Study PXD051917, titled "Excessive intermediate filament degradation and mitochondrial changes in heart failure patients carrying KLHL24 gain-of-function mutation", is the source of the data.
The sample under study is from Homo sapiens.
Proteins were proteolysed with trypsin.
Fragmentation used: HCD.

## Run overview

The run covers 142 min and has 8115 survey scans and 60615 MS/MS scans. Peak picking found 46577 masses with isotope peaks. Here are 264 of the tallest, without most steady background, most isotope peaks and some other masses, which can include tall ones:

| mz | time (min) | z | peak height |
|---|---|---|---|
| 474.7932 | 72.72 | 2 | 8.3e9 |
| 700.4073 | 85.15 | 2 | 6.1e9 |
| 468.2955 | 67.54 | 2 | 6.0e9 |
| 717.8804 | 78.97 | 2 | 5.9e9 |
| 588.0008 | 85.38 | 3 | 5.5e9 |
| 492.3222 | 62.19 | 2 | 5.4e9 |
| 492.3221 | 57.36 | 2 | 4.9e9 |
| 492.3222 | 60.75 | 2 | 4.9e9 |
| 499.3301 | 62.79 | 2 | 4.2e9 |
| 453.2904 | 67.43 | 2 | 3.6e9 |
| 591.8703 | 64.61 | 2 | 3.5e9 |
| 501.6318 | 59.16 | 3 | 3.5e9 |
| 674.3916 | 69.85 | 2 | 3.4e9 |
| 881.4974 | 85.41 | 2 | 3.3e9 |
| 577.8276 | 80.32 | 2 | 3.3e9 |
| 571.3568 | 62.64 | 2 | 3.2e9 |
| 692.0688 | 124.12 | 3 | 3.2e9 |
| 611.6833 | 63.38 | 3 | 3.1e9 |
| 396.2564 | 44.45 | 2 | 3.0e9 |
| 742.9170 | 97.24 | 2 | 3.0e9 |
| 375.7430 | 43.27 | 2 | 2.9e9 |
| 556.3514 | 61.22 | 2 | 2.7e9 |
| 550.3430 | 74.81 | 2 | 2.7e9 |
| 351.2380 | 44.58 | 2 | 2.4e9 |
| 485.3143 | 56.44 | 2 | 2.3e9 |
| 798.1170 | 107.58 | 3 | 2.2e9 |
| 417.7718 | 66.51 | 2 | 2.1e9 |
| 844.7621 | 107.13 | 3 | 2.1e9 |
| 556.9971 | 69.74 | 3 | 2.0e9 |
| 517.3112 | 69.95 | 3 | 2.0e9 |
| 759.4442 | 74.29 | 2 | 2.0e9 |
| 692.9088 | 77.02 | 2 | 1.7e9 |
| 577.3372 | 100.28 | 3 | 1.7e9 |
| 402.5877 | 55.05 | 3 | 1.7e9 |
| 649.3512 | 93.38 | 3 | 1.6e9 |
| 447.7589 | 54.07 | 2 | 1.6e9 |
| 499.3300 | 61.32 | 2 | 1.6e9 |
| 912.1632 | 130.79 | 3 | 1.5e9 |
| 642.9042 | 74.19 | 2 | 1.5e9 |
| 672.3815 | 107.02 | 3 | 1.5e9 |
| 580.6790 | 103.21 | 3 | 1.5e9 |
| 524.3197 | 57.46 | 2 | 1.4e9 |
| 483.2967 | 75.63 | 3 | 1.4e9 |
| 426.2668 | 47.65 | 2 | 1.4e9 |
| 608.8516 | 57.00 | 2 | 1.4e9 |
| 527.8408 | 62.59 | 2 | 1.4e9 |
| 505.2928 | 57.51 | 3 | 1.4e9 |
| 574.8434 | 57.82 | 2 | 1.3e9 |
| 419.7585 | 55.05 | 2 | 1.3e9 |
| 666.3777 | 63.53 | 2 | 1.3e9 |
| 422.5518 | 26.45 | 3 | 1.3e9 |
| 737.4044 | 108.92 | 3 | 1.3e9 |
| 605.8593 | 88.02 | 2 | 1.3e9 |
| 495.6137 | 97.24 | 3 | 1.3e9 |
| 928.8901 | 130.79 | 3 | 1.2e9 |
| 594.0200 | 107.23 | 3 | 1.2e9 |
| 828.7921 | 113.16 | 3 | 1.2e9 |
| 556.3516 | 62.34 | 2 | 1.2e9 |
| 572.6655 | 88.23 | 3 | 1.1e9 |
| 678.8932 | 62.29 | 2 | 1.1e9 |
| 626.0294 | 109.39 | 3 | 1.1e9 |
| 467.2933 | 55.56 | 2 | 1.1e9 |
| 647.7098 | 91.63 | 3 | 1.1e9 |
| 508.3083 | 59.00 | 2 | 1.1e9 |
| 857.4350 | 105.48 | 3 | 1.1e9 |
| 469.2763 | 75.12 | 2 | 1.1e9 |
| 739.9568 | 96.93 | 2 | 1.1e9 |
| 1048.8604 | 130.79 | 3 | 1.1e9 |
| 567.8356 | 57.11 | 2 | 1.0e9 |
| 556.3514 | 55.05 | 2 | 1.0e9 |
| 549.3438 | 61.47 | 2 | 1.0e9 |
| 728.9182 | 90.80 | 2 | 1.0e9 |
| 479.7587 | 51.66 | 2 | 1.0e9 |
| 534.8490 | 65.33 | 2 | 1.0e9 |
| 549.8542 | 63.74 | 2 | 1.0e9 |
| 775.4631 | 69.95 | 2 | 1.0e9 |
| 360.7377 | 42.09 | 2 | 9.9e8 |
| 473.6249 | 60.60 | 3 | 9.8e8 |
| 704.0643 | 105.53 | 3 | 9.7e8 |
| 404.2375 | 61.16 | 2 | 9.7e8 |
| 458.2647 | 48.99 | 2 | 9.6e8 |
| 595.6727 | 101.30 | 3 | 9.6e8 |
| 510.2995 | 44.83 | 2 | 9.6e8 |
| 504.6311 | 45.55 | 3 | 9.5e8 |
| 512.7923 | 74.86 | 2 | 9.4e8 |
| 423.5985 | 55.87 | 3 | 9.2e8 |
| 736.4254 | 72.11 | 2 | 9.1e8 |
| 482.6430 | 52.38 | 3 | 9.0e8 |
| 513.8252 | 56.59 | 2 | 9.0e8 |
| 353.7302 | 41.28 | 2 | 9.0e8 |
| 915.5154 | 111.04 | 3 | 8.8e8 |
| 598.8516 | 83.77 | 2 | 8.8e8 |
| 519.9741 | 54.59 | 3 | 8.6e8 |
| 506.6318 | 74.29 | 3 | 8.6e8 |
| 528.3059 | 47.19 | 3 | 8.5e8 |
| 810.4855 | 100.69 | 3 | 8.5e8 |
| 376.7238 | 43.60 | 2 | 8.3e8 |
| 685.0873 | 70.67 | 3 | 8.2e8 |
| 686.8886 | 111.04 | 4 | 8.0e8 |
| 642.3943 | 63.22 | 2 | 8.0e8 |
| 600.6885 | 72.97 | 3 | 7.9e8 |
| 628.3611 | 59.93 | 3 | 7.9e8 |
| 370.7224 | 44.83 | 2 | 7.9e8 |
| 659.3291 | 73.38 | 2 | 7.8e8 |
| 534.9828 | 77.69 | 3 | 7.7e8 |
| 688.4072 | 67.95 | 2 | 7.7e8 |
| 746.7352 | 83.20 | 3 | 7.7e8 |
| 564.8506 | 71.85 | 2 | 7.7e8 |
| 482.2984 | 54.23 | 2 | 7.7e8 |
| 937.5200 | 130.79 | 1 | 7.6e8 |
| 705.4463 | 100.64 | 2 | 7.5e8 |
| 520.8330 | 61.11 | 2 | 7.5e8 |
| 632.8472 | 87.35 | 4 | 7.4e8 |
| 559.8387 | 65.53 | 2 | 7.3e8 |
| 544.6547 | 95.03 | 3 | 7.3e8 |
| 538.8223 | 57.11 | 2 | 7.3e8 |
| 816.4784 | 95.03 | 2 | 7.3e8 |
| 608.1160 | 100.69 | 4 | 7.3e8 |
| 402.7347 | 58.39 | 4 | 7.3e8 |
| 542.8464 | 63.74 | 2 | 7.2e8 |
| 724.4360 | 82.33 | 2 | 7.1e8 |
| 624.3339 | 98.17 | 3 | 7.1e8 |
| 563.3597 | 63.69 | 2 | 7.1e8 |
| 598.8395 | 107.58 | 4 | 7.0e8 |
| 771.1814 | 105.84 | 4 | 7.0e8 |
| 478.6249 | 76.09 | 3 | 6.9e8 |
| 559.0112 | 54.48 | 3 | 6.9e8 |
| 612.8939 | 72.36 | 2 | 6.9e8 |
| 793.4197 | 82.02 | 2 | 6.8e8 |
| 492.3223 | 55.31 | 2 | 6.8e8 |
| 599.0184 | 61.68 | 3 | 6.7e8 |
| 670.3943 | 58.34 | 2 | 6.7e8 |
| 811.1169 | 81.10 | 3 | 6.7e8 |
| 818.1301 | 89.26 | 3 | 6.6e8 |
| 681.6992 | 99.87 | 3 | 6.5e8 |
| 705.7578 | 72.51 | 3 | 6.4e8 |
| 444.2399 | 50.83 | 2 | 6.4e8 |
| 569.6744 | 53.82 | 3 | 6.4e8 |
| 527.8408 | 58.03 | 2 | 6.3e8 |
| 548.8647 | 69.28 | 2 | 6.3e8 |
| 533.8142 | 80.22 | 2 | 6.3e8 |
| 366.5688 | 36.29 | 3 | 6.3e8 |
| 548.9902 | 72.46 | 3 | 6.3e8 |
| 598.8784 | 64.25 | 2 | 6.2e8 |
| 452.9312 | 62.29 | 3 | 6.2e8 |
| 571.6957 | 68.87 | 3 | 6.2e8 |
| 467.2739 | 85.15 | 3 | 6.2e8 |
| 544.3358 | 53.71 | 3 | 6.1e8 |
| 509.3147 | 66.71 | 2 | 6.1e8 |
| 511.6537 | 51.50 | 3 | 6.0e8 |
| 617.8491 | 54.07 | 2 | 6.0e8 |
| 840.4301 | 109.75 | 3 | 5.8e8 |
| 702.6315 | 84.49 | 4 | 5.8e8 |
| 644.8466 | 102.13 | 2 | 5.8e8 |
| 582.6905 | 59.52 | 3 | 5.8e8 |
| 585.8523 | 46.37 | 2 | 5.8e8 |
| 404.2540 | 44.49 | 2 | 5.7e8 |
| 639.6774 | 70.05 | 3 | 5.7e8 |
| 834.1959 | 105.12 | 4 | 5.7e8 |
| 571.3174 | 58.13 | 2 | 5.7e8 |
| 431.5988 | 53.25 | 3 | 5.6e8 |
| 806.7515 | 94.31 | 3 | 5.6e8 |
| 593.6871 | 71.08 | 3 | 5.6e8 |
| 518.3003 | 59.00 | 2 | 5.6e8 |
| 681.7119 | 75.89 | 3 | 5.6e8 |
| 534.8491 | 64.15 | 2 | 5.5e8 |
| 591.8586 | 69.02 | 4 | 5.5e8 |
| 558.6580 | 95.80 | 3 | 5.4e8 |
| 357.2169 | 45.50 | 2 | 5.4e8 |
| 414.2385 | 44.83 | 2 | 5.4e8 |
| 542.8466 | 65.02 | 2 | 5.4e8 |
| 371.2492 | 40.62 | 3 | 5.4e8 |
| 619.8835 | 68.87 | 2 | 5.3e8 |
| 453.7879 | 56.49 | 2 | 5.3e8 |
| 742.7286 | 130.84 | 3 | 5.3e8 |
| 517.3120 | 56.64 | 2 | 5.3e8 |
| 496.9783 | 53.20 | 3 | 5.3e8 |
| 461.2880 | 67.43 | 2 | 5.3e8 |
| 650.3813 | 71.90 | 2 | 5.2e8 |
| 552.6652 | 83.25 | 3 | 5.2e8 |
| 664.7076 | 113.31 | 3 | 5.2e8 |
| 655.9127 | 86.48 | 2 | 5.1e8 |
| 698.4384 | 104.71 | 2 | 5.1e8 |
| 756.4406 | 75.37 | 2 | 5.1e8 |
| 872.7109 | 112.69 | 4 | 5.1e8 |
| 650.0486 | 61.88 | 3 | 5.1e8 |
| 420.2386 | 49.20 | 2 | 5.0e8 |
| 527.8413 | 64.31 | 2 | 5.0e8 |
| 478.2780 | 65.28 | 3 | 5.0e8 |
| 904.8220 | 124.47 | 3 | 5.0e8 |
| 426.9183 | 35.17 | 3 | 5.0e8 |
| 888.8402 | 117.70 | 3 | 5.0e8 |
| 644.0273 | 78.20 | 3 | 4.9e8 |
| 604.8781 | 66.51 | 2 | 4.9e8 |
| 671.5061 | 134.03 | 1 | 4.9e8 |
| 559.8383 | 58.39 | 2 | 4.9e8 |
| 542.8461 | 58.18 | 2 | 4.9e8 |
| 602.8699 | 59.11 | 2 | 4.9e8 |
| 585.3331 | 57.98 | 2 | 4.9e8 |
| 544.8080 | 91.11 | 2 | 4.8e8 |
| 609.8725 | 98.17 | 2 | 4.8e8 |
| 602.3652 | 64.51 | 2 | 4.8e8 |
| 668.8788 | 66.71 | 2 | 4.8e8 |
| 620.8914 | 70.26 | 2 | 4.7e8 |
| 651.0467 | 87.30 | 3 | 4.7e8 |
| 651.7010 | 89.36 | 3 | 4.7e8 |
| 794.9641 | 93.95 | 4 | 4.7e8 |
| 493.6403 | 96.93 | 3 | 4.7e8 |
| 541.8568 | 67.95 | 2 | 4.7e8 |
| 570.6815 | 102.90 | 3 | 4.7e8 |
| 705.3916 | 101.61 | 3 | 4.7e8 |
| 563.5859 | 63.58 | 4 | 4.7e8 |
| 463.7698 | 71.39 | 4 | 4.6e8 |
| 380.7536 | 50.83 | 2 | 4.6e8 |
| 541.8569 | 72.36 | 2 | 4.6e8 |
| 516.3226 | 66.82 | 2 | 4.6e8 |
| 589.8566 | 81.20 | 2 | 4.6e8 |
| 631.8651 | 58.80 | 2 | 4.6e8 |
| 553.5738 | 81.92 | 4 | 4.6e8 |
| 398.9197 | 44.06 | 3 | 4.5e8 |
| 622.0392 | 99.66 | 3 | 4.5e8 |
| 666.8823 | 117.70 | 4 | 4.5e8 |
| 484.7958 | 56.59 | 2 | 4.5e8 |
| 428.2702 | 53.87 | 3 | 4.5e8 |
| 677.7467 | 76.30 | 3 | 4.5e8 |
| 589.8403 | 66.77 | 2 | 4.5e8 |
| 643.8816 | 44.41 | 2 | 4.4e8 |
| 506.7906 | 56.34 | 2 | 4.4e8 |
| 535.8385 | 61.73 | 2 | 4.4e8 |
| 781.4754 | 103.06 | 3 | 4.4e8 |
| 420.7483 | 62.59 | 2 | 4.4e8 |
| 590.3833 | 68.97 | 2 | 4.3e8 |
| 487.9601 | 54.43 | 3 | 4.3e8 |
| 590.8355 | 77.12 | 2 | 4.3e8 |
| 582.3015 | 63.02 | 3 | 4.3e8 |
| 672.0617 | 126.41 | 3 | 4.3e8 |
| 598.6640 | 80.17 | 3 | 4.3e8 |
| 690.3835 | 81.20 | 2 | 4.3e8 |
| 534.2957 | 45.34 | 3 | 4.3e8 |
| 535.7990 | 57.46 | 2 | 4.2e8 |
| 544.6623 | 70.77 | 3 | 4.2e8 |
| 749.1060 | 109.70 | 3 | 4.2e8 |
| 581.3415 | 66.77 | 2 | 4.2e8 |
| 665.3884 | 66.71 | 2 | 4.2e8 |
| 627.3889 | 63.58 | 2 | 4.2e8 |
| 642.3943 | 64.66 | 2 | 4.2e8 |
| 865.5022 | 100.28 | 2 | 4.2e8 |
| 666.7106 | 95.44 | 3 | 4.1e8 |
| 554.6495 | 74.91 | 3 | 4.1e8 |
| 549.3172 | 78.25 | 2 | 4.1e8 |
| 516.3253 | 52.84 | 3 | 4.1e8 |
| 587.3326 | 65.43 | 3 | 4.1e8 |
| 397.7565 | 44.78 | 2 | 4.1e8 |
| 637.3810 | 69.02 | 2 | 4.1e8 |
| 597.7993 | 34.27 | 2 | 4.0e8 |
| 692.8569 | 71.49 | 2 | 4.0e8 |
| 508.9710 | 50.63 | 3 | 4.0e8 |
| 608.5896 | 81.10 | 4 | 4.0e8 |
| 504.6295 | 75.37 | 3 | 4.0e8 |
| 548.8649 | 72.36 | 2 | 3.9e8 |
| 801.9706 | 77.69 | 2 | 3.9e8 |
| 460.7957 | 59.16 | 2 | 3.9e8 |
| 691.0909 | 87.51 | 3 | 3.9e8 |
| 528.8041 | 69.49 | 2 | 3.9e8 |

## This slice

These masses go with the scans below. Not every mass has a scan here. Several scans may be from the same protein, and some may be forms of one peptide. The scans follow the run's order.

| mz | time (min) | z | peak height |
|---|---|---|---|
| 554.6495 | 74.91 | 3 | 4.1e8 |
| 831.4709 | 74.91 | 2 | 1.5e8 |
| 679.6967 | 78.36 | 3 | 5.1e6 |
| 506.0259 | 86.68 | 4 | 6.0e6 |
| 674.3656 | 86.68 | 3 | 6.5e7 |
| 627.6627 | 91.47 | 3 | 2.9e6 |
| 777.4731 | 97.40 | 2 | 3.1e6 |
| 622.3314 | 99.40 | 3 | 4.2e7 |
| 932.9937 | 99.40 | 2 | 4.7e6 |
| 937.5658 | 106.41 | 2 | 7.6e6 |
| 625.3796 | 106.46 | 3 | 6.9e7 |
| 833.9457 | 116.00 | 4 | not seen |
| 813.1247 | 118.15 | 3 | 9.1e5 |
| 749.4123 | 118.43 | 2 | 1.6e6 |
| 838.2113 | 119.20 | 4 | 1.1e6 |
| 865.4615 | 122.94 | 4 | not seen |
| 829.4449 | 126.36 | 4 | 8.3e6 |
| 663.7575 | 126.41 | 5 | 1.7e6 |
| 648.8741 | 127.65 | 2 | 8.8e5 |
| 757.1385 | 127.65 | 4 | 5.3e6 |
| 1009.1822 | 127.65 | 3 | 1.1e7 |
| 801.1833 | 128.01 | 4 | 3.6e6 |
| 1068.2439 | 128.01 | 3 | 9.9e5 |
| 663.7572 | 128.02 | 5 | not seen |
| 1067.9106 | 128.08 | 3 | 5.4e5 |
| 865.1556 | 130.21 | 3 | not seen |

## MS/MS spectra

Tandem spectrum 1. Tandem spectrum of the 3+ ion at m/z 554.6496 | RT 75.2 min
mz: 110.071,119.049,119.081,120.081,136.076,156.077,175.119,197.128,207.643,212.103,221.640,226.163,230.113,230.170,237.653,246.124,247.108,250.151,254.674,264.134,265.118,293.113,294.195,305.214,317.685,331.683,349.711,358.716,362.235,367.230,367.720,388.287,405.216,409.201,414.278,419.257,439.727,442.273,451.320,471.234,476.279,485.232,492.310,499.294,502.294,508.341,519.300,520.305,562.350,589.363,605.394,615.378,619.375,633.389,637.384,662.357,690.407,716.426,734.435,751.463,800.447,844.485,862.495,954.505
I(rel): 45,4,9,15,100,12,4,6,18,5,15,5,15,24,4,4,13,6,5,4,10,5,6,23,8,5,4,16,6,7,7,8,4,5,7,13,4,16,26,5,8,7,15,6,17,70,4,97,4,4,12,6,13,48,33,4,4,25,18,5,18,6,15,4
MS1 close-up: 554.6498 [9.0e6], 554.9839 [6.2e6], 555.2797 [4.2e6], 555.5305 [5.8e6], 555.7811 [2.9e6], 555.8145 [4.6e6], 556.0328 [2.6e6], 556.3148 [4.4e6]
Interpretation: [TMTpro]-GGTLTQYEGK[TMTpro]
Assignment confidence: 0.99
Fragment annotation: immonium Y 136.076, b3 520.305, y2 508.341, b4 633.389, y3 637.384, y1 451.320, b5-H2O 716.426, cleaved tag 305.214, b5 734.435, y4 800.447, b3-H2O 502.294, a3 492.310, b6 862.495, internal TQ 230.113, b2 419.257, y3-H2O 619.375, a4 605.394, internal YE-CO 265.118, b6-H2O 844.485, b1 362.235, b4-H2O 615.378, internal TQ-H2O 212.103, internal YE 293.113, y1++ 226.163, y2++ 254.674

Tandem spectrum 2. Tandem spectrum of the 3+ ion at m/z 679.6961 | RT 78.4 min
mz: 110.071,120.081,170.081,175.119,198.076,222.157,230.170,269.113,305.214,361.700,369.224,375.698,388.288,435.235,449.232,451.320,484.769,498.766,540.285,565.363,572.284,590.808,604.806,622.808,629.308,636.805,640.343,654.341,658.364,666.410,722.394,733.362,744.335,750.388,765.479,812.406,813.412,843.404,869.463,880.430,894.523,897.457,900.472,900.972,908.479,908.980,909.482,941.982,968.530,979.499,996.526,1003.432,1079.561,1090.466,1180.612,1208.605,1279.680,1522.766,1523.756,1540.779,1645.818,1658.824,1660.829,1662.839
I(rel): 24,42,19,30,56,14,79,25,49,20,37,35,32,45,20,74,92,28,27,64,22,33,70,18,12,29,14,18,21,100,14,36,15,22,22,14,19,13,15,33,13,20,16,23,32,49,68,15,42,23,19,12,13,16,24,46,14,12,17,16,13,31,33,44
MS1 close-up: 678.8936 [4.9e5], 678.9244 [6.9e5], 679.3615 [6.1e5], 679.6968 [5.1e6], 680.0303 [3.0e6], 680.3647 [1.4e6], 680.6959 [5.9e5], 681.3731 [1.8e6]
Interpretation: [TMTpro]-RC[Carbamidomethyl]EFVM[Oxidation]EVTNK[TMTpro]
Assignment confidence: 0.99
Fragment annotation: y3 666.410, y1 451.320, y2 565.363, cleaved tag 305.214, b7-CH4SO 1208.605, immonium F 120.081, a5 968.530, b3-NH3 733.362, b3++ 375.698, b4-NH3 880.430, b7++ 636.805, b5++ 498.766, b5-NH3 979.499, b3 750.388, y4 765.479, b6++ 572.284, precursor-CH4SO+++ 658.364, b4++ 449.232, b4 897.457, b5 996.526, a4 869.463, a3 722.394, b6-CH4SO 1079.561, y5 894.523, b10-CH4SO 1522.766

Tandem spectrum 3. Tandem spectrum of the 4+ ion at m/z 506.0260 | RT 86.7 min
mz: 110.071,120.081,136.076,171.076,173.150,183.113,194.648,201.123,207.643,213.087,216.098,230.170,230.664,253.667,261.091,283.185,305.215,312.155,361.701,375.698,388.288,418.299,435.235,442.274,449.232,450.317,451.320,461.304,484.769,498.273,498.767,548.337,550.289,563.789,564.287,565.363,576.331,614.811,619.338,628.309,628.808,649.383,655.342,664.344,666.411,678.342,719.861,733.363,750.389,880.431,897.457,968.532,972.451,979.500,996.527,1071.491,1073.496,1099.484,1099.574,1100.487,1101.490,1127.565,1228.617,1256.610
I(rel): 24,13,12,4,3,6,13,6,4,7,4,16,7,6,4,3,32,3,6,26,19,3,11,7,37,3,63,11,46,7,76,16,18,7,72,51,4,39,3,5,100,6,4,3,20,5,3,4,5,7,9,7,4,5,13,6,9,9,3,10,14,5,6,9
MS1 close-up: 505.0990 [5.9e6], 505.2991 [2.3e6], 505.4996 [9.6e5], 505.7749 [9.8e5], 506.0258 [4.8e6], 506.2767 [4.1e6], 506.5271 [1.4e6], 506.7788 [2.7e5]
Against scan 2, the neutral mass is about 15.99 Da lighter. Shared peaks include that scan's b3++, b4, b4++, b5, b5++, y1, y2 and y3. Moved by the same mass, divided by the ion's charge: that scan's b6++ to 564.287, b7++ to 628.808.
Interpretation: [TMTpro]-RC[Carbamidomethyl]EFVMEVTNK[TMTpro]
Assignment confidence: 0.99
Fragment annotation: b7++ 628.808, b5++ 498.767, b6++ 564.287, y1 451.320, y2 565.363, b4++ 449.232, cleaved tag 305.215, b3++ 375.698, y3 666.411, y2-NH3 548.337, b5 996.527, immonium F 120.081, b7 1256.610, b4 897.457, a5 968.532, b4-NH3 880.431, a7 1228.617, y3-NH3 649.383, internal VT-H2O 183.113, internal VT 201.123, b5-NH3 979.500, b8++ 678.342, b6 1127.565, b3 750.389, b3-NH3 733.363, internal ME 261.091, internal TN 216.098, b9-H2O++ 719.861, y2++ 283.185, a6 1099.574

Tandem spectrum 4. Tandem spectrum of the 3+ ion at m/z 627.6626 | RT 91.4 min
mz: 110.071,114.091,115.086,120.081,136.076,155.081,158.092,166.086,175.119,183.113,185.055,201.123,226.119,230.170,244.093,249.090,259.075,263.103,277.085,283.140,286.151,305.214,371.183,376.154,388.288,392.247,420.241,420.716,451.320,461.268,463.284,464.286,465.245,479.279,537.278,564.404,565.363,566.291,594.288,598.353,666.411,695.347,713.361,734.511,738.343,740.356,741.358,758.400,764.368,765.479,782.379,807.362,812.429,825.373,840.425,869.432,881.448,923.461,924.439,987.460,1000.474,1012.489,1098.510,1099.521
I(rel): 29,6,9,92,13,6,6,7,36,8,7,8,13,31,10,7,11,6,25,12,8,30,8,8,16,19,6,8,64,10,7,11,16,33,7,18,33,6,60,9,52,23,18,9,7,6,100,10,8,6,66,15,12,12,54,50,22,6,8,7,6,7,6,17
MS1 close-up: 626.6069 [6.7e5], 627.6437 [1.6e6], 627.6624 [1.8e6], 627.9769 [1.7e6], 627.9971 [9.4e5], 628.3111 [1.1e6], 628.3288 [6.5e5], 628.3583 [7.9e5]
Compared with scan 2, the neutral mass is about 156.10 Da lighter. Shared peaks include that scan's y1, y2, y3 and y4. Shifted by that mass: scan 2's b3 to 594.288 (b2 here), b4 to 741.358 (b3 here), b5 to 840.425 (b4 here).
Interpretation: [TMTpro]-C[Carbamidomethyl]EFVM[Oxidation]EVTNK[TMTpro]
Assignment confidence: 0.99
Fragment annotation: b3 741.358, immonium F 120.081, y1 451.320, b2 594.288, b4 840.425, y3 666.411, y2 565.363, cleaved tag 305.214, internal M[Oxidation]E 277.085, a3 713.361, b1 465.245, a4 812.429, internal M[Oxidation]E-H2O 259.075, internal VT 201.123, internal VM[Oxidation]E 376.154, internal VT-H2O 183.113, internal M[Oxidation]E-CO 249.090, b5 987.460, y4 765.479, a2 566.291, b5-CH4SO 923.461

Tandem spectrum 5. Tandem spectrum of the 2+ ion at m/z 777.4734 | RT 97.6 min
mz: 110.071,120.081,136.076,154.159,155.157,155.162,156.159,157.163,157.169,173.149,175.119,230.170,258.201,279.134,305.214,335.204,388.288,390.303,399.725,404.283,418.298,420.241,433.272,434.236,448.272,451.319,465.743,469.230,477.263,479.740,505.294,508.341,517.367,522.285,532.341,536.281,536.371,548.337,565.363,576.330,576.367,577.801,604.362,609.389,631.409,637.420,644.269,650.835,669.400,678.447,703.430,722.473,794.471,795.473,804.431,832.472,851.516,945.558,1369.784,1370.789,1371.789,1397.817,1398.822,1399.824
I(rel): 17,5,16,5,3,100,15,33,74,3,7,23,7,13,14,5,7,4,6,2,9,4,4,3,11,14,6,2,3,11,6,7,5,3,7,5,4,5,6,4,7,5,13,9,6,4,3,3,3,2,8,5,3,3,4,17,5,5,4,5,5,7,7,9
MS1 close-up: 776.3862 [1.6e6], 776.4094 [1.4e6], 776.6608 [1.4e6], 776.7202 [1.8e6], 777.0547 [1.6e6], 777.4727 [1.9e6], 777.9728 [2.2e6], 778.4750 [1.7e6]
Interpretation: [TMTpro]-QELELSVK[TMTpro]
Assignment confidence: 0.30
Fragment annotation: cleaved tag 305.214, y1 451.319, b1 433.272, b4 804.431, y3 637.420

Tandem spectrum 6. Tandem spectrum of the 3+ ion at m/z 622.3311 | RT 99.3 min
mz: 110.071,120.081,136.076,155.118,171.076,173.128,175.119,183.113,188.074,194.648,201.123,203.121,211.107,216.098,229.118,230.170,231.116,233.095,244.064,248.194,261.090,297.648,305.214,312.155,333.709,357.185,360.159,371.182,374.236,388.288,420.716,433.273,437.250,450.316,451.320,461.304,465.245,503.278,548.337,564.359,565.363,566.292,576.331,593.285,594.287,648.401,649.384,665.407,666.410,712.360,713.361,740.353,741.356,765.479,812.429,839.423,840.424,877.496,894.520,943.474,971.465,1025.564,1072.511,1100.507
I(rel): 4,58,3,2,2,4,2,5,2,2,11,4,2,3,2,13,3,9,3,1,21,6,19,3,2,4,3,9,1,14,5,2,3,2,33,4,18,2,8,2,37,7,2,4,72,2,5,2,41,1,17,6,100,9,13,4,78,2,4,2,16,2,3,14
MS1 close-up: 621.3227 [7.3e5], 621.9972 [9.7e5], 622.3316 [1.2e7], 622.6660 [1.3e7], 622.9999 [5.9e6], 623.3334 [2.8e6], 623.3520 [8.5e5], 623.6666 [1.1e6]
Relative to scan 4, this peptide measures about 15.99 Da lighter. Recurring here: scan 4's b1, b2, b3, b4, y1, y2, y3 and y4. Shifted by that mass: that scan's b5 to 971.465.
Interpretation: [TMTpro]-C[Carbamidomethyl]EFVMEVTNK[TMTpro]
Assignment confidence: 0.99
Fragment annotation: b3 741.356, b4 840.424, b2 594.287, immonium F 120.081, y3 666.410, y2 565.363, y1 451.320, internal ME 261.090, cleaved tag 305.214, b1 465.245, a3 713.361, b5 971.465, b6 1100.507, a4 812.429, internal VT 201.123, internal ME-CO 233.095, y4 765.479, y2-NH3 548.337, a2 566.292, y3-NH3 649.384, internal VT-H2O 183.113, internal VM-CO 203.121, internal VT-CO 173.128, y5 894.520, a6 1072.511, internal VME 360.159, a1 437.250, internal VM 231.116, internal TN 216.098, y6 1025.564, y3-H2O 648.401, a5 943.474, internal EV-H2O 211.107, y3++ 333.709, internal EV 229.118, y5-NH3 877.496, y4-H2O++ 374.236

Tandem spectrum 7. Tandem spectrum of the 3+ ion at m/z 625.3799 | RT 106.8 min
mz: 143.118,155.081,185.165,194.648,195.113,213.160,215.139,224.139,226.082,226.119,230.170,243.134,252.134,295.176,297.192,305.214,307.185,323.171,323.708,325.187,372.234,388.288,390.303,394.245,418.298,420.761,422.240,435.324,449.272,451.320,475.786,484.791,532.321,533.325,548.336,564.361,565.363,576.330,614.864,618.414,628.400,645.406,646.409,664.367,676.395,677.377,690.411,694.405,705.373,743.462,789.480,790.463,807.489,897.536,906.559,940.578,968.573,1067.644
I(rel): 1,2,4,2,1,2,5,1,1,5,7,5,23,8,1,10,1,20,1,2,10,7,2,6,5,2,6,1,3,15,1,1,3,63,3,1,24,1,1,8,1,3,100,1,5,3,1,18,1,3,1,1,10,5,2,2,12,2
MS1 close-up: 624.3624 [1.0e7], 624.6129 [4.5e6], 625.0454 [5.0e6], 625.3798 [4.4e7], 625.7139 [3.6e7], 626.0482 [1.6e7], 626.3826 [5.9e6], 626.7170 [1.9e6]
Interpretation: [TMTpro]-IDIPPGAVLENK[TMTpro]
Assignment confidence: 0.99
Fragment annotation: b3 646.409, b2 533.325, y2 565.363, internal PPG 252.134, internal PPGA 323.171, y3 694.405, y1 451.320, b7 968.573, y4 807.489, cleaved tag 305.214, a3 618.414, internal PPGAV 422.240, internal LE-CO 215.139, b1 418.298, internal PGA 226.119, internal LE 243.134, y3-H2O 676.395, b6 897.536, internal VL-CO 185.165, b4 743.462, y2-NH3 548.336, y3-NH3 677.377, internal VL 213.160, internal PG 155.081, a1 390.303, b8 1067.644, internal PGAV 325.187, a7 940.578, y5 906.559, y4-NH3 790.463, b3-H2O 628.400, internal PP 195.113, y9++ 614.864, y4-H2O 789.480

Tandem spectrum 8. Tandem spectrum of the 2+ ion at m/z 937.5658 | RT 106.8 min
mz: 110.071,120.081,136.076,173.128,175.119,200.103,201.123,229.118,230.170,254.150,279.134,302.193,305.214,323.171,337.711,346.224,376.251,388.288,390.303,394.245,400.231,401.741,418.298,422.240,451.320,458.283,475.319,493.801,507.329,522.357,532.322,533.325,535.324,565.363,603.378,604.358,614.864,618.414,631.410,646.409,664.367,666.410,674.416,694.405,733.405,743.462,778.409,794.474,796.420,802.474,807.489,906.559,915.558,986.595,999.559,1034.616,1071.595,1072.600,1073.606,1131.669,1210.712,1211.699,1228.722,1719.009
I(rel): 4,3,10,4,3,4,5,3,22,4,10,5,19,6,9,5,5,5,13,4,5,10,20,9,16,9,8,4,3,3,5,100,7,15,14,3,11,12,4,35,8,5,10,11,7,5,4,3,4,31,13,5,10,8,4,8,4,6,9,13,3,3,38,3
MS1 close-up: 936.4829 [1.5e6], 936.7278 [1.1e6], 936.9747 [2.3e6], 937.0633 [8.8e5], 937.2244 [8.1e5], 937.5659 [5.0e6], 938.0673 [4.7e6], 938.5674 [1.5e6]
The same neutral mass as scan 7, at another charge and at about the same time. The peaks in common include that scan's b3, b4, y1, y2, y3, y4, y5 and y9++.
Interpretation: [TMTpro]-IDIPPGAVLENK[TMTpro]
Assignment confidence: 0.99
Fragment annotation: b2 533.325, y9 1228.722, b3 646.409, b1 418.298, cleaved tag 305.214, y1 451.320, y2 565.363, a1 390.303, y8 1131.669, y4 807.489, a3 618.414, y9++ 614.864, y3 694.405, internal PPGAV 422.240, y7 1034.616, internal PPGAVL 535.324, internal PPGA 323.171, internal DI-CO 201.123, b4 743.462, y5 906.559, y9-NH3 1211.699, internal DI 229.118, y9-H2O 1210.712

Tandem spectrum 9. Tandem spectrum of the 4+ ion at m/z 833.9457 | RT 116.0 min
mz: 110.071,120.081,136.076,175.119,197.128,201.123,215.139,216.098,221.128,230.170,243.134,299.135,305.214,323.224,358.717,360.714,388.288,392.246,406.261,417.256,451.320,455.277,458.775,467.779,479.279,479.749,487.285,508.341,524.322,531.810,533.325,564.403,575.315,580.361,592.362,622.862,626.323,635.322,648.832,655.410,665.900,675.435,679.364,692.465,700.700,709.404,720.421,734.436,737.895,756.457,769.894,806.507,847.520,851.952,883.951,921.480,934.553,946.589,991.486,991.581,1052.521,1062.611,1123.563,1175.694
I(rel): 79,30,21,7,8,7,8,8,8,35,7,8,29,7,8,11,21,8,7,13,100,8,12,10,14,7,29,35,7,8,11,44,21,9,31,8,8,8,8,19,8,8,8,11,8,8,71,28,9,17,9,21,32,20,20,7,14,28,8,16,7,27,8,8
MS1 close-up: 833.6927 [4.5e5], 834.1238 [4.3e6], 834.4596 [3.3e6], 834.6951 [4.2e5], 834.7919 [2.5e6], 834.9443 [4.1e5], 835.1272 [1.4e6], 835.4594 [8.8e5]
Interpretation: [TMTpro]-RFESIPDM[Oxidation]LELDHLTVSGDVTFGK[TMTpro] picked at isotope +2
Assignment confidence: 0.90
Fragment annotation: y1 451.320, immonium H 110.071, y2 508.341, immonium F 120.081, cleaved tag 305.214, b7++ 575.315, b12++ 883.951, y3 655.410, y4 756.457, b10++ 769.894, b13+++ 635.322, b8++ 648.832

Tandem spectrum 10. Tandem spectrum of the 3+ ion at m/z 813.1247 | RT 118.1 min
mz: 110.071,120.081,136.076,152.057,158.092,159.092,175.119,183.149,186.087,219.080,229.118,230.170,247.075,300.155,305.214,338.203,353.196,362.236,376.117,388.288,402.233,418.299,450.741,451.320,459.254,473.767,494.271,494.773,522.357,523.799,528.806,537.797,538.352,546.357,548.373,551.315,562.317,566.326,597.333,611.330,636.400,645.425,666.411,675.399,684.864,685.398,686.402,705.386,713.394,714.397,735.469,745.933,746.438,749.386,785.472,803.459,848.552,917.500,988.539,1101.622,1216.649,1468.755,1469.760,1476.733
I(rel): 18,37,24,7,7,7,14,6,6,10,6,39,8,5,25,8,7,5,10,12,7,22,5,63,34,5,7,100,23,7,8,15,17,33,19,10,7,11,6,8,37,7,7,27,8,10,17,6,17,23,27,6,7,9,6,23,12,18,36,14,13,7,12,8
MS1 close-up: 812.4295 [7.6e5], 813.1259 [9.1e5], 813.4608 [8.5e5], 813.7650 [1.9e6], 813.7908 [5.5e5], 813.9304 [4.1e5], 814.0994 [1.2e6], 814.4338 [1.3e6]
Interpretation: [TMTpro]-LQEQNAIDMEIIVNAK[TMTpro]
Assignment confidence: 0.99
Fragment annotation: y1 451.320, y3 636.400, b6 988.539, b2 546.357, b3 675.399, y4 735.469, cleaved tag 305.214, b4 803.459, y2 522.357, b1 418.299, b5 917.500, b7 1101.622, b8 1216.649, y5 848.552, internal DME 376.117, b10 1476.733, internal AID 300.155

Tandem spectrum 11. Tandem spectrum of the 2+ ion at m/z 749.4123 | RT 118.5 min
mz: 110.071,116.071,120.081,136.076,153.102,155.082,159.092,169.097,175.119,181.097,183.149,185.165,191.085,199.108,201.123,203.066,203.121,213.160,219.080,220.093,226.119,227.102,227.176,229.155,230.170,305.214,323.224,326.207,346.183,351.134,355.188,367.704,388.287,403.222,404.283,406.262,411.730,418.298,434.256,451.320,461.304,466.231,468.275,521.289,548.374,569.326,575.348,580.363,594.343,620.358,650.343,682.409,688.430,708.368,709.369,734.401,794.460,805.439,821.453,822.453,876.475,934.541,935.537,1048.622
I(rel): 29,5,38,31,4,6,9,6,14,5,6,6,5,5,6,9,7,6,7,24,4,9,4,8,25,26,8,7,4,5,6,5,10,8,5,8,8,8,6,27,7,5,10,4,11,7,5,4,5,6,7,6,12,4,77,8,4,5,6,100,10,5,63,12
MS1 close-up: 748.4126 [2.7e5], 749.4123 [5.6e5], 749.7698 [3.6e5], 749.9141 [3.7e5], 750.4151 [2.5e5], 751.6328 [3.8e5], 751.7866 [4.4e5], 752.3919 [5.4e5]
Interpretation: [TMTpro]-TTSDLLLVMSN
Assignment confidence: 0.99
Fragment annotation: b5 822.453, b4 709.369, b6 935.537, cleaved tag 305.214, y2 220.093, b7 1048.622, y2-NH3 203.066, b1 406.262, y3 351.134, b3 594.343, a5 794.460

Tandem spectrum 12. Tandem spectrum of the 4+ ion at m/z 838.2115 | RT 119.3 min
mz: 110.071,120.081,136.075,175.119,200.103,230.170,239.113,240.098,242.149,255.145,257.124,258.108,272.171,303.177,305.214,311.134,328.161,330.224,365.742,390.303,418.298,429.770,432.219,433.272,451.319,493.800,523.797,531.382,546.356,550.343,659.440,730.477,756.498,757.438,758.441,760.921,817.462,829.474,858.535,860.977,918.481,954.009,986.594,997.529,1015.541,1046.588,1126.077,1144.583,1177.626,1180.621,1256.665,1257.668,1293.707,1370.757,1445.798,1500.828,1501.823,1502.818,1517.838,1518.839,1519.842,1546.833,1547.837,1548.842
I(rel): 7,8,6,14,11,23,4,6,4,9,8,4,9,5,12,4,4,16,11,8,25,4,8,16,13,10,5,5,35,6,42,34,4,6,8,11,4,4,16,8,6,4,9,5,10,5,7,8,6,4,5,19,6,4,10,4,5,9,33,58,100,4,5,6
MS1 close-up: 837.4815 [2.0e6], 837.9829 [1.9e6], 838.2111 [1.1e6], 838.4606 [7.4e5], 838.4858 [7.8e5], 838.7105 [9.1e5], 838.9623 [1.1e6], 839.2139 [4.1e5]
Interpretation: [TMTpro]-QLLAQQLGAESADSIGAVLNSK[TMTpro]DEQR
Assignment confidence: 0.99
Fragment annotation: b3 659.440, b2 546.356, b4 730.477, b1 433.272, b5 858.535, y1 175.119, cleaved tag 305.214, y11++ 760.921, y10-H2O 1445.798, b6 986.594, y11-H2O 1502.818, y13++ 860.977, y3 432.219, y19++ 1126.077, y8 1293.707, internal GAE-H2O 240.098, y16++ 997.529, y2 303.177, y12++ 817.462, y15++ 954.009, y7 1180.621, internal AQQ 328.161, internal LGA 242.149, internal GAE 258.108

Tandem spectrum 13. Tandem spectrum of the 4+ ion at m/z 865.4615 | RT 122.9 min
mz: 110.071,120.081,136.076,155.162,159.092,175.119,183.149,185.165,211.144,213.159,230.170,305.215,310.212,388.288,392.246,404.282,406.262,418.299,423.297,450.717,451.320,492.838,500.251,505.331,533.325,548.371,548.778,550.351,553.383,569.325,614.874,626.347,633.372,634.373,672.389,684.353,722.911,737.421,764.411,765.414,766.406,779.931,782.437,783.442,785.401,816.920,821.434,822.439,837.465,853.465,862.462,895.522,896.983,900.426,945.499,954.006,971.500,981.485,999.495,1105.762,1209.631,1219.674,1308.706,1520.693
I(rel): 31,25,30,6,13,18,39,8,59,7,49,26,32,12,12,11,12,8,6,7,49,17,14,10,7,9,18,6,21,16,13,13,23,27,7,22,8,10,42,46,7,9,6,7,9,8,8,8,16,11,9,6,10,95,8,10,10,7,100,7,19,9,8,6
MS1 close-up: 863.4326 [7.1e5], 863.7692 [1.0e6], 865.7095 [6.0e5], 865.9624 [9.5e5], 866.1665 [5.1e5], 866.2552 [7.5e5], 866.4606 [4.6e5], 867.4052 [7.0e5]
Interpretation: [TMTpro]-TYN[Deamidated]TDVPLVLMNSFNTDEDTK[TMTpro]K[TMTpro]
Assignment confidence: 0.99
Fragment annotation: b6 999.495, b5 900.426, internal PL 211.144, y1 451.320, internal PL-CO 183.149, internal VPL 310.212, immonium Y 136.076, cleaved tag 305.215, immonium F 120.081, b3 684.353, b8 1209.631, y3++ 492.838, b2 569.325, y5++ 614.874, b1 406.262, y9++ 853.465, y10++ 896.983, a6 971.500, y11++ 954.006, y8++ 779.931, b4 785.401, y7++ 722.911, b9 1308.706, internal LV-CO 185.165, y11-NH3++ 945.499, y6++ 672.389, b6-H2O 981.485, internal LV 213.159, y4++ 550.351, internal PLVL 423.297

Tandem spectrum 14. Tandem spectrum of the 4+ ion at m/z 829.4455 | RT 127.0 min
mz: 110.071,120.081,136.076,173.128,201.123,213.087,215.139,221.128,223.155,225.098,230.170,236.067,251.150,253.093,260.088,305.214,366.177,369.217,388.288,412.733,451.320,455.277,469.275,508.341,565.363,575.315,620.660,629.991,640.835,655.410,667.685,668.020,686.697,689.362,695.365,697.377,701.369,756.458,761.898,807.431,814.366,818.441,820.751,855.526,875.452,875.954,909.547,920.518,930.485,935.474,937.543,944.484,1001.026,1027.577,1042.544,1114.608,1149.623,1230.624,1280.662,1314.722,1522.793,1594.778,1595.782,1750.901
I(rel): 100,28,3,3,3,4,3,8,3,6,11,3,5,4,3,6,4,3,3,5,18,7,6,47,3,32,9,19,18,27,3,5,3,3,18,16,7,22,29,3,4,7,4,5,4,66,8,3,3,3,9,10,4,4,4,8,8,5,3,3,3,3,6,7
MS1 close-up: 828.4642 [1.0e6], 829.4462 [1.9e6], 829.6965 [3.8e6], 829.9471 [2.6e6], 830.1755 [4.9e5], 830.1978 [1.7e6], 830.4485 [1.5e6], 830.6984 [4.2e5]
Interpretation: [TMTpro]-RFESIPDMLELDHLTVSGDVTFGK[TMTpro]
Assignment confidence: 0.99
Fragment annotation: immonium H 110.071, b12++ 875.954, y2 508.341, b7++ 575.315, b10++ 761.898, immonium F 120.081, y3 655.410, y4 756.458, b13+++ 629.991, b8++ 640.835, y1 451.320, b9++ 697.377, b13++ 944.484, b5 937.543, y8 1114.608, a5 909.547, b7 1149.623, b12 1750.901, b11++ 818.441, b15+++ 701.369, internal DH-CO 225.098, cleaved tag 305.214, b5++ 469.275, internal HL 251.150, b4++ 412.733, b14+++ isotope 668.020, y5 855.526, b19++ 1230.624, y7 1027.577, b19+++ 820.751, internal PD 213.087, internal LDH 366.177, b14++ 1001.026, b15-H2O++ 1042.544, internal DH 253.093, b10 1522.793, b3++ 369.217, b8 1280.662, b5-NH3 920.518, b14+++ 667.685, internal SI-CO 173.128, internal SI 201.123, y10 1314.722, internal SGD 260.088, b13-H2O++ 935.474, b4-NH3 807.431, internal HL-CO 223.155, internal LT 215.139

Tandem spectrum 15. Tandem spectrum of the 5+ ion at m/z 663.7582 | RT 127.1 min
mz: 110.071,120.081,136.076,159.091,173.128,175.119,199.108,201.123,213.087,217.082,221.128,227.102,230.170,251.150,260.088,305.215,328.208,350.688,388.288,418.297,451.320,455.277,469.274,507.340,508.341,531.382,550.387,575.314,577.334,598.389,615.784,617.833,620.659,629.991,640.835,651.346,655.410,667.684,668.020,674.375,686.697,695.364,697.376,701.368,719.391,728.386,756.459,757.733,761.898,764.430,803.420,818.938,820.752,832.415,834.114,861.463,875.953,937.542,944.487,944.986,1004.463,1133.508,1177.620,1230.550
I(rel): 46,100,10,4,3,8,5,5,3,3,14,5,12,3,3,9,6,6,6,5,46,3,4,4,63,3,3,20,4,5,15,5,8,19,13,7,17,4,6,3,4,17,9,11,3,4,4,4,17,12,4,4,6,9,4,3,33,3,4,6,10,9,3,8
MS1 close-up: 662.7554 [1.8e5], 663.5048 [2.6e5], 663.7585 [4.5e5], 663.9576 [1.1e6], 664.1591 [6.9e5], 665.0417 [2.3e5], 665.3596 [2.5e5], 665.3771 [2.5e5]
Same neutral mass as scan 14, in a different charge state and at about the same time. Shared peaks include that scan's b13+++, b14+++, b15+++, b19+++, y1, y2, y3 and y4.
Interpretation: [TMTpro]-RFESIPDMLELDHLTVSGDVTFGK[TMTpro]
Assignment confidence: 0.99
Fragment annotation: immonium F 120.081, y2 508.341, y1 451.320, immonium H 110.071, b12++ 875.953, b7++ 575.314, b13+++ 629.991, y3 655.410, b10++ 761.898, b8++ 640.835, b15+++ 701.368, cleaved tag 305.215, b9++ 697.376, b14+++ isotope 668.020, b19+++ 820.752, b13++ isotope 944.986, y3++ 328.208, internal SI 201.123, b13++ 944.487, b5++ 469.274, b14+++ 667.684, y4 756.459, internal PD 213.087, b5 937.542, internal SI-CO 173.128, internal SGD 260.088, internal ES 217.082, internal HL 251.150

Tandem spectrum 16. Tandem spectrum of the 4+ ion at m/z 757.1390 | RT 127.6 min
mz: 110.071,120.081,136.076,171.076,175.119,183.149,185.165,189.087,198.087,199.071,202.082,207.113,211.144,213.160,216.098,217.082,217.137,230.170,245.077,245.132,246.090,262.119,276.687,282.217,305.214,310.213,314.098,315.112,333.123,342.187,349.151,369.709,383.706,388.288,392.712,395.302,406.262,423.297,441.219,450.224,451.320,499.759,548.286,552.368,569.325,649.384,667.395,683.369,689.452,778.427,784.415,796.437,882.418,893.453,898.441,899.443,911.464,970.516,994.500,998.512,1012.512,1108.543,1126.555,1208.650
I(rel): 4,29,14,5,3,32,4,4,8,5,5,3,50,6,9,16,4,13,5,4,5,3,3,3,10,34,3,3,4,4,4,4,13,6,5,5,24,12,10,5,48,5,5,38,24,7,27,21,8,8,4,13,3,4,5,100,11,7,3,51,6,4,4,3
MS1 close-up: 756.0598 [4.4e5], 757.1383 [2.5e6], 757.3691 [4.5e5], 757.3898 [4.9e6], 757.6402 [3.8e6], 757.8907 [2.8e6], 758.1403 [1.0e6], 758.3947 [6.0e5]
Relative to scan 13, this peptide measures about 433.29 Da lighter. The peaks in common include scan 13's b1, b2 and y1.
Interpretation: [TMTpro]-TYNTDVPLVLMNSFNTDEDTK[TMTpro]
Assignment confidence: 0.99
Fragment annotation: b5 899.443, b6 998.512, internal PL 211.144, y1 451.320, y2 552.368, internal VPL 310.213, internal PL-CO 183.149, immonium F 120.081, y3 667.395, b2 569.325, b1 406.262, b3 683.369, internal TD 217.082, immonium Y 136.076, y4 796.437, internal PLVL 423.297, y5 911.464, cleaved tag 305.214, internal NT 216.098, internal NT-H2O 198.087, y4-H2O 778.427, y3-H2O 649.384, a6 970.516, y6 1012.512, internal LV 213.160, internal MN 246.090, internal TD-H2O 199.071, internal NS 202.082, internal DE 245.077, y7 1126.555, internal TD-CO 189.087, internal LV-CO 185.165, internal NSF 349.151, y7-H2O 1108.543, y5-H2O 893.453, internal MNS 333.123, b4 784.415, internal LM 245.132, internal LM-CO 217.137, b8 1208.650, b5-NH3 882.418, y6-H2O 994.500, y2++ 276.687, internal MNS-H2O 315.112, internal FN 262.119

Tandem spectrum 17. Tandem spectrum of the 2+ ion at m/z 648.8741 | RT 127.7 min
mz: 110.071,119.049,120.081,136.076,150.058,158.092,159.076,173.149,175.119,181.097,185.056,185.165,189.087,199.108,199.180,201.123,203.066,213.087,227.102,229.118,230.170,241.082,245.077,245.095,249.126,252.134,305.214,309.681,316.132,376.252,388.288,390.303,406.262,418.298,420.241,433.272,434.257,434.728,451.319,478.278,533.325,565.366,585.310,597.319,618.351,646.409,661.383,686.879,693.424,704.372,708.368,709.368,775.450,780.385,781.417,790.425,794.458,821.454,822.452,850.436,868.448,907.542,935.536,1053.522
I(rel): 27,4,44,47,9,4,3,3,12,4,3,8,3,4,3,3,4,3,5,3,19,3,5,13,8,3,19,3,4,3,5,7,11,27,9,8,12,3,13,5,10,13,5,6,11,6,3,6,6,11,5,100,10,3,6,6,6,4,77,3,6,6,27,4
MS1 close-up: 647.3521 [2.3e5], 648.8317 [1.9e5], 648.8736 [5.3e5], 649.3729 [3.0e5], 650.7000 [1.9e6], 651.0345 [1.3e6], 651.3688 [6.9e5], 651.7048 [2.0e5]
Against scan 11, this peptide measures about 201.08 Da lighter. Recurring here: that scan's b1, b4, b5 and b6. Moved by the same mass: scan 11's y3 to 150.058 (y1 here).
Interpretation: [TMTpro]-TTSDLLLVM
Assignment confidence: 0.99
Fragment annotation: b4 709.368, b5 822.452, b6 935.536, cleaved tag 305.214, b1 406.262, y1 150.058, y2 249.126, a6 907.542, a5 794.458

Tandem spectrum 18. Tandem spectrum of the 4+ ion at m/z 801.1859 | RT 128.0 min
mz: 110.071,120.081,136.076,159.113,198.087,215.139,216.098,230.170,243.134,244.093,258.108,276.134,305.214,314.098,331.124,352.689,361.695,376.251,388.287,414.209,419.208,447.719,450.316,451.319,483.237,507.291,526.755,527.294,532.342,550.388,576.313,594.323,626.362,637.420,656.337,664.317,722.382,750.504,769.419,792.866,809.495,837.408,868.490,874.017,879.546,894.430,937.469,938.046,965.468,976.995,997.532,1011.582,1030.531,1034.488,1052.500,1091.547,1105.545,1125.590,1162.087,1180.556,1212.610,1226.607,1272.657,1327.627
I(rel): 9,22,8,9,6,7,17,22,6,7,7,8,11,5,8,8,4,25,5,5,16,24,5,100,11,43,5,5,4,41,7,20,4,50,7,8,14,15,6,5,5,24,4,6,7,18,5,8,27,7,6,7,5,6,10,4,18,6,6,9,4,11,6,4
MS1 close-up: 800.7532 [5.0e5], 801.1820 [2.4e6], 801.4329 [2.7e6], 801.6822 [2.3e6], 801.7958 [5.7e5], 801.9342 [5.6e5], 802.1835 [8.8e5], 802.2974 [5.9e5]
Interpretation: [TMTpro]-AMSQDGASQFQEVIRQELELSVK[TMTpro]
Assignment confidence: 0.99
Fragment annotation: y1 451.319, y3 637.420, b2 507.291, y2 550.388, b7 965.468, b1 376.251, b5 837.408, immonium F 120.081, b3 594.323, b6 894.430, b17++ 1105.545, internal SQ 216.098, y4 750.504, b4 722.382, b19++ 1226.607, cleaved tag 305.214, b8 1052.500, b9 1180.556, internal SQD 331.124, y13++ 938.046, internal QF 276.134, y14++ 1011.582, internal QD 244.093, b15++ 976.995, internal EL-CO 215.139, internal QE 258.108, y5 879.546, b3-H2O 576.313, b8-H2O 1034.488, y12++ 874.017, b18++ 1162.087, internal EL 243.134, internal SQ-H2O 198.087, internal RQE 414.209, internal IRQE 527.294, y11++ 809.495, a7 937.469, b10 1327.627

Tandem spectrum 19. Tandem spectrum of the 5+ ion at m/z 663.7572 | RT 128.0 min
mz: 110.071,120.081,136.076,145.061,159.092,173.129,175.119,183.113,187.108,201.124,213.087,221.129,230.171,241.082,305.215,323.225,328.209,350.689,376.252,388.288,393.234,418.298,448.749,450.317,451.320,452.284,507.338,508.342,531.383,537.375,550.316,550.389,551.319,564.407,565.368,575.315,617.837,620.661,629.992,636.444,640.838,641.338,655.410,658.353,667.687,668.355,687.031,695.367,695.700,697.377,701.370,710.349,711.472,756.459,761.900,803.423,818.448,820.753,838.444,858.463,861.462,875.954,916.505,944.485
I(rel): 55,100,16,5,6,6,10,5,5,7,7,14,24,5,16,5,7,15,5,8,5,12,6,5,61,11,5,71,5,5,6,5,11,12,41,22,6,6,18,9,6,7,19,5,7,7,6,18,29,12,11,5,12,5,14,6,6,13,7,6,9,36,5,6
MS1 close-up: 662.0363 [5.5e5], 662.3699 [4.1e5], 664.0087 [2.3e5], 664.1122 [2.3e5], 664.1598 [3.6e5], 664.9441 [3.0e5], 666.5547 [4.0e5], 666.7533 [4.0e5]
The same neutral mass as scan 14, in a different charge state. The peaks in common include that scan's b13+++, b14+++, b15+++, b19+++, y1, y2, y3 and y4.
Interpretation: [TMTpro]-RFESIPDMLELDHLTVSGDVTFGK[TMTpro]
Assignment confidence: 0.99
Fragment annotation: immonium F 120.081, y2 508.342, y1 451.320, immonium H 110.071, b12++ 875.954, b7++ 575.315, y3 655.410, b13+++ 629.992, cleaved tag 305.215, b10++ 761.900, b19+++ 820.753, b9++ 697.377, b15+++ 701.370, internal PD 213.087, b8++ isotope 641.338, b14+++ 667.687, internal SI 201.124, y3++ 328.209, internal SI-CO 173.129, b8++ 640.838, b11++ 818.448, b13++ 944.485, y4 756.459, internal SI-H2O 183.113, internal SG 145.061, internal VS 187.108

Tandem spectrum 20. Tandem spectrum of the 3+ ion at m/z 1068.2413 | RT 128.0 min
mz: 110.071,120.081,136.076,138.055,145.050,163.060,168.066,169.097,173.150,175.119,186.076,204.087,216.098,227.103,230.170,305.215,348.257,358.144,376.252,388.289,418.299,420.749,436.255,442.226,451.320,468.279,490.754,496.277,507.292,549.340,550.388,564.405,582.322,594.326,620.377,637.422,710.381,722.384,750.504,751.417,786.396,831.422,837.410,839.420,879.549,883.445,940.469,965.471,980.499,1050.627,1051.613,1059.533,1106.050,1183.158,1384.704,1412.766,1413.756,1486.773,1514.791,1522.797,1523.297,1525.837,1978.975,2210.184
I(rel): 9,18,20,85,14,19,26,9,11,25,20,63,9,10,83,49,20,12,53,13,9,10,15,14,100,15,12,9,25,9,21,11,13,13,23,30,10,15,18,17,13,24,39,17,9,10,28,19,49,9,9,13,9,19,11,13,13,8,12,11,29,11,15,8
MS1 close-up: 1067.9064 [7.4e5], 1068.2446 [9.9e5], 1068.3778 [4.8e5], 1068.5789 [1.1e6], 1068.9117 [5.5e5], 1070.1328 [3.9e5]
Interpretation: [TMTpro]-AMSQDGASQFQEVIRQELELSVK[TMTpro] picked at isotope +1
Assignment confidence: 0.99
Fragment annotation: y1 451.320, b1 376.252, cleaved tag 305.215, b5 837.410, y3 637.422, b2 507.292, y2 550.388, a1 348.257, y18++ 1183.158, b7 965.471, immonium F 120.081, y4 750.504, b4 722.384, b3 594.326, y5 879.549, internal GAS 216.098

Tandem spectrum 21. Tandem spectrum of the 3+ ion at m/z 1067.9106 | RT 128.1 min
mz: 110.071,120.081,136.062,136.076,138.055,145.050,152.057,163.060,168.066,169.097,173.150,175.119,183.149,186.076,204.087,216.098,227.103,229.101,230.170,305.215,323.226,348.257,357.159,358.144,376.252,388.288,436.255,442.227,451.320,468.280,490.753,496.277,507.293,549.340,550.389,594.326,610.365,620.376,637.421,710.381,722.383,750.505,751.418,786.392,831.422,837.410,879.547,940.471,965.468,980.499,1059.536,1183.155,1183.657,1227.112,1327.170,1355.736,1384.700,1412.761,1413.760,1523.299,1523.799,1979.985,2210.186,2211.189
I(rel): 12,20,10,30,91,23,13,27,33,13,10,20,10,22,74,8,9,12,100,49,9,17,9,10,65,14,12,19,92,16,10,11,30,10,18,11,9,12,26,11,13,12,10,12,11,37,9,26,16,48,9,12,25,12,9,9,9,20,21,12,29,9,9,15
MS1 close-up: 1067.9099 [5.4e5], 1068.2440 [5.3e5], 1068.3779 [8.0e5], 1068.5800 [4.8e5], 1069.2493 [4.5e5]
Same neutral mass as scan 18, at another charge and at about the same time. The peaks in common include scan 18's b4, b5, b7, y1, y2, y3, y4 and y5.
Interpretation: [TMTpro]-AMSQDGASQFQEVIRQELELSVK[TMTpro]
Assignment confidence: 0.99
Fragment annotation: y1 451.320, b1 376.252, cleaved tag 305.215, b5 837.410, b2 507.293, y3 637.421, y18++ isotope 1183.657, immonium F 120.081, y2 550.389, a1 348.257, b7 965.468, b4 722.383, y18++ 1183.155, y4 750.505, b3 594.326, y5 879.547, internal GAS 216.098
Another precursor seems to contribute: [TMTpro]-MLAMPIDLDTLSPEER (2+, m/z 1068.06): y1 175.119, b2 549.340, b3 620.376, b4 751.418, y7 831.422, y9 1059.536, y12 1384.700

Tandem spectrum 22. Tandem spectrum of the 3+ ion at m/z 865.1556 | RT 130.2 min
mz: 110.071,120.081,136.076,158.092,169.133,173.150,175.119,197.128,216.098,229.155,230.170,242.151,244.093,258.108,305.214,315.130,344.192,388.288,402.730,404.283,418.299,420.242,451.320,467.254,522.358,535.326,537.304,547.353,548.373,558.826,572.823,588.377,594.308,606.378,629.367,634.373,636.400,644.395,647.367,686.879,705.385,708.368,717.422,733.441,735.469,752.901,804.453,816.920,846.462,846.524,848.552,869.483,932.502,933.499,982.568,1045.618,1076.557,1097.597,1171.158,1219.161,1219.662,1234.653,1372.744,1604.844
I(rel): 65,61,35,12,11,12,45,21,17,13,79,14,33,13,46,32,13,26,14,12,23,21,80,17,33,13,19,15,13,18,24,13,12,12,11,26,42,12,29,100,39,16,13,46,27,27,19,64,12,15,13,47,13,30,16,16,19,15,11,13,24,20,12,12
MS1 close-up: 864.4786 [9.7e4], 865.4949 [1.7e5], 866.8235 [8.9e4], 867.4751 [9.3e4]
Compared with scan 10, this peptide measures about 156.09 Da heavier. Shared peaks include scan 10's y1, y2, y3, y4 and y5. Shifted by that mass: that scan's b8 to 1372.744 (b9 here).
Interpretation: [TMTpro]-RLQEQNAIDMEIIVNAK[TMTpro]
Assignment confidence: 0.98
Fragment annotation: b9++ 686.879, y1 451.320, b11++ 816.920, cleaved tag 305.214, y3 636.400, y2 522.358, y4 735.469, b7++ 572.823, b6++ 537.304, y5 848.552, b9 1372.744, b8++ 629.367

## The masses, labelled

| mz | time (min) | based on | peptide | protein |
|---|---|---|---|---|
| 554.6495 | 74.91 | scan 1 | [TMTpro]-GGTLTQYEGK[TMTpro] | UGP2 |
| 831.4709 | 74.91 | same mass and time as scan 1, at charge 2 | [TMTpro]-GGTLTQYEGK[TMTpro] | UGP2 |
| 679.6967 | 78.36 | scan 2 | [TMTpro]-RC[Carbamidomethyl]EFVM[Oxidation]EVTNK[TMTpro] | UGP2 |
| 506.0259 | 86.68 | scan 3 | [TMTpro]-RC[Carbamidomethyl]EFVMEVTNK[TMTpro] | UGP2 |
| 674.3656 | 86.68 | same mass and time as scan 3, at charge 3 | [TMTpro]-RC[Carbamidomethyl]EFVMEVTNK[TMTpro] | UGP2 |
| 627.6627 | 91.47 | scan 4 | [TMTpro]-C[Carbamidomethyl]EFVM[Oxidation]EVTNK[TMTpro] | UGP2 |
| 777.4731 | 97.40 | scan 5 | [TMTpro]-QELELSVK[TMTpro] (only a guess) | UGP2, if the peptide is right |
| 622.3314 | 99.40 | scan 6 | [TMTpro]-C[Carbamidomethyl]EFVMEVTNK[TMTpro] | UGP2 |
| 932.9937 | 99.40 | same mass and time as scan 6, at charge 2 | [TMTpro]-C[Carbamidomethyl]EFVMEVTNK[TMTpro] | UGP2 |
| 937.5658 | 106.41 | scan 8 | [TMTpro]-IDIPPGAVLENK[TMTpro] | UGP2 |
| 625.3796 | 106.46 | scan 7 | [TMTpro]-IDIPPGAVLENK[TMTpro] | UGP2 |
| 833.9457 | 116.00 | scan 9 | [TMTpro]-RFESIPDM[Oxidation]LELDHLTVSGDVTFGK[TMTpro] picked at isotope +2 | UGP2 |
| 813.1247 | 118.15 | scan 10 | [TMTpro]-LQEQNAIDMEIIVNAK[TMTpro] | UGP2 |
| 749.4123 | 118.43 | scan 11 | [TMTpro]-TTSDLLLVMSN | UGP2 |
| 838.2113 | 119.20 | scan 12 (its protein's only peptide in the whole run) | [TMTpro]-QLLAQQLGAESADSIGAVLNSK[TMTpro]DEQR | METTL14 (rests on one peptide) |
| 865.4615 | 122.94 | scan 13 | [TMTpro]-TYN[Deamidated]TDVPLVLMNSFNTDEDTK[TMTpro]K[TMTpro] | UGP2 |
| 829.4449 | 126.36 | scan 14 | [TMTpro]-RFESIPDMLELDHLTVSGDVTFGK[TMTpro] | UGP2 |
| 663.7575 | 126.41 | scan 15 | [TMTpro]-RFESIPDMLELDHLTVSGDVTFGK[TMTpro] | UGP2 |
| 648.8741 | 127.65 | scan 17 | [TMTpro]-TTSDLLLVM | UGP2 |
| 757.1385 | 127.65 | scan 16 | [TMTpro]-TYNTDVPLVLMNSFNTDEDTK[TMTpro] | UGP2 |
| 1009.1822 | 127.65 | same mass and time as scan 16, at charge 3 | [TMTpro]-TYNTDVPLVLMNSFNTDEDTK[TMTpro] | UGP2 |
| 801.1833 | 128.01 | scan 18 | [TMTpro]-AMSQDGASQFQEVIRQELELSVK[TMTpro] | UGP2 |
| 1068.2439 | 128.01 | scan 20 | [TMTpro]-AMSQDGASQFQEVIRQELELSVK[TMTpro] picked at isotope +1 | UGP2 |
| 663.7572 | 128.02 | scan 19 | [TMTpro]-RFESIPDMLELDHLTVSGDVTFGK[TMTpro] | UGP2 |
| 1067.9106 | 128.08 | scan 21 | [TMTpro]-AMSQDGASQFQEVIRQELELSVK[TMTpro] | UGP2 |
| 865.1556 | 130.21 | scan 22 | [TMTpro]-RLQEQNAIDMEIIVNAK[TMTpro] | UGP2 |

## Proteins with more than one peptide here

- Scans 1, 2, 3, 4, 6, 7, 8, 9, 10, 11, 13, 14, 15, 16, 17, 18, 19, 20, 21 and 22: 12 peptides of UTP--glucose-1-phosphate uridylyltransferase (UGP2, Q16851). These scans cover residues 11-33, 152-173, 275-285, 292-301, 341-357, 397-407, 445-468 and 486-497 of its 508 residues. Scan 5 may belong here too.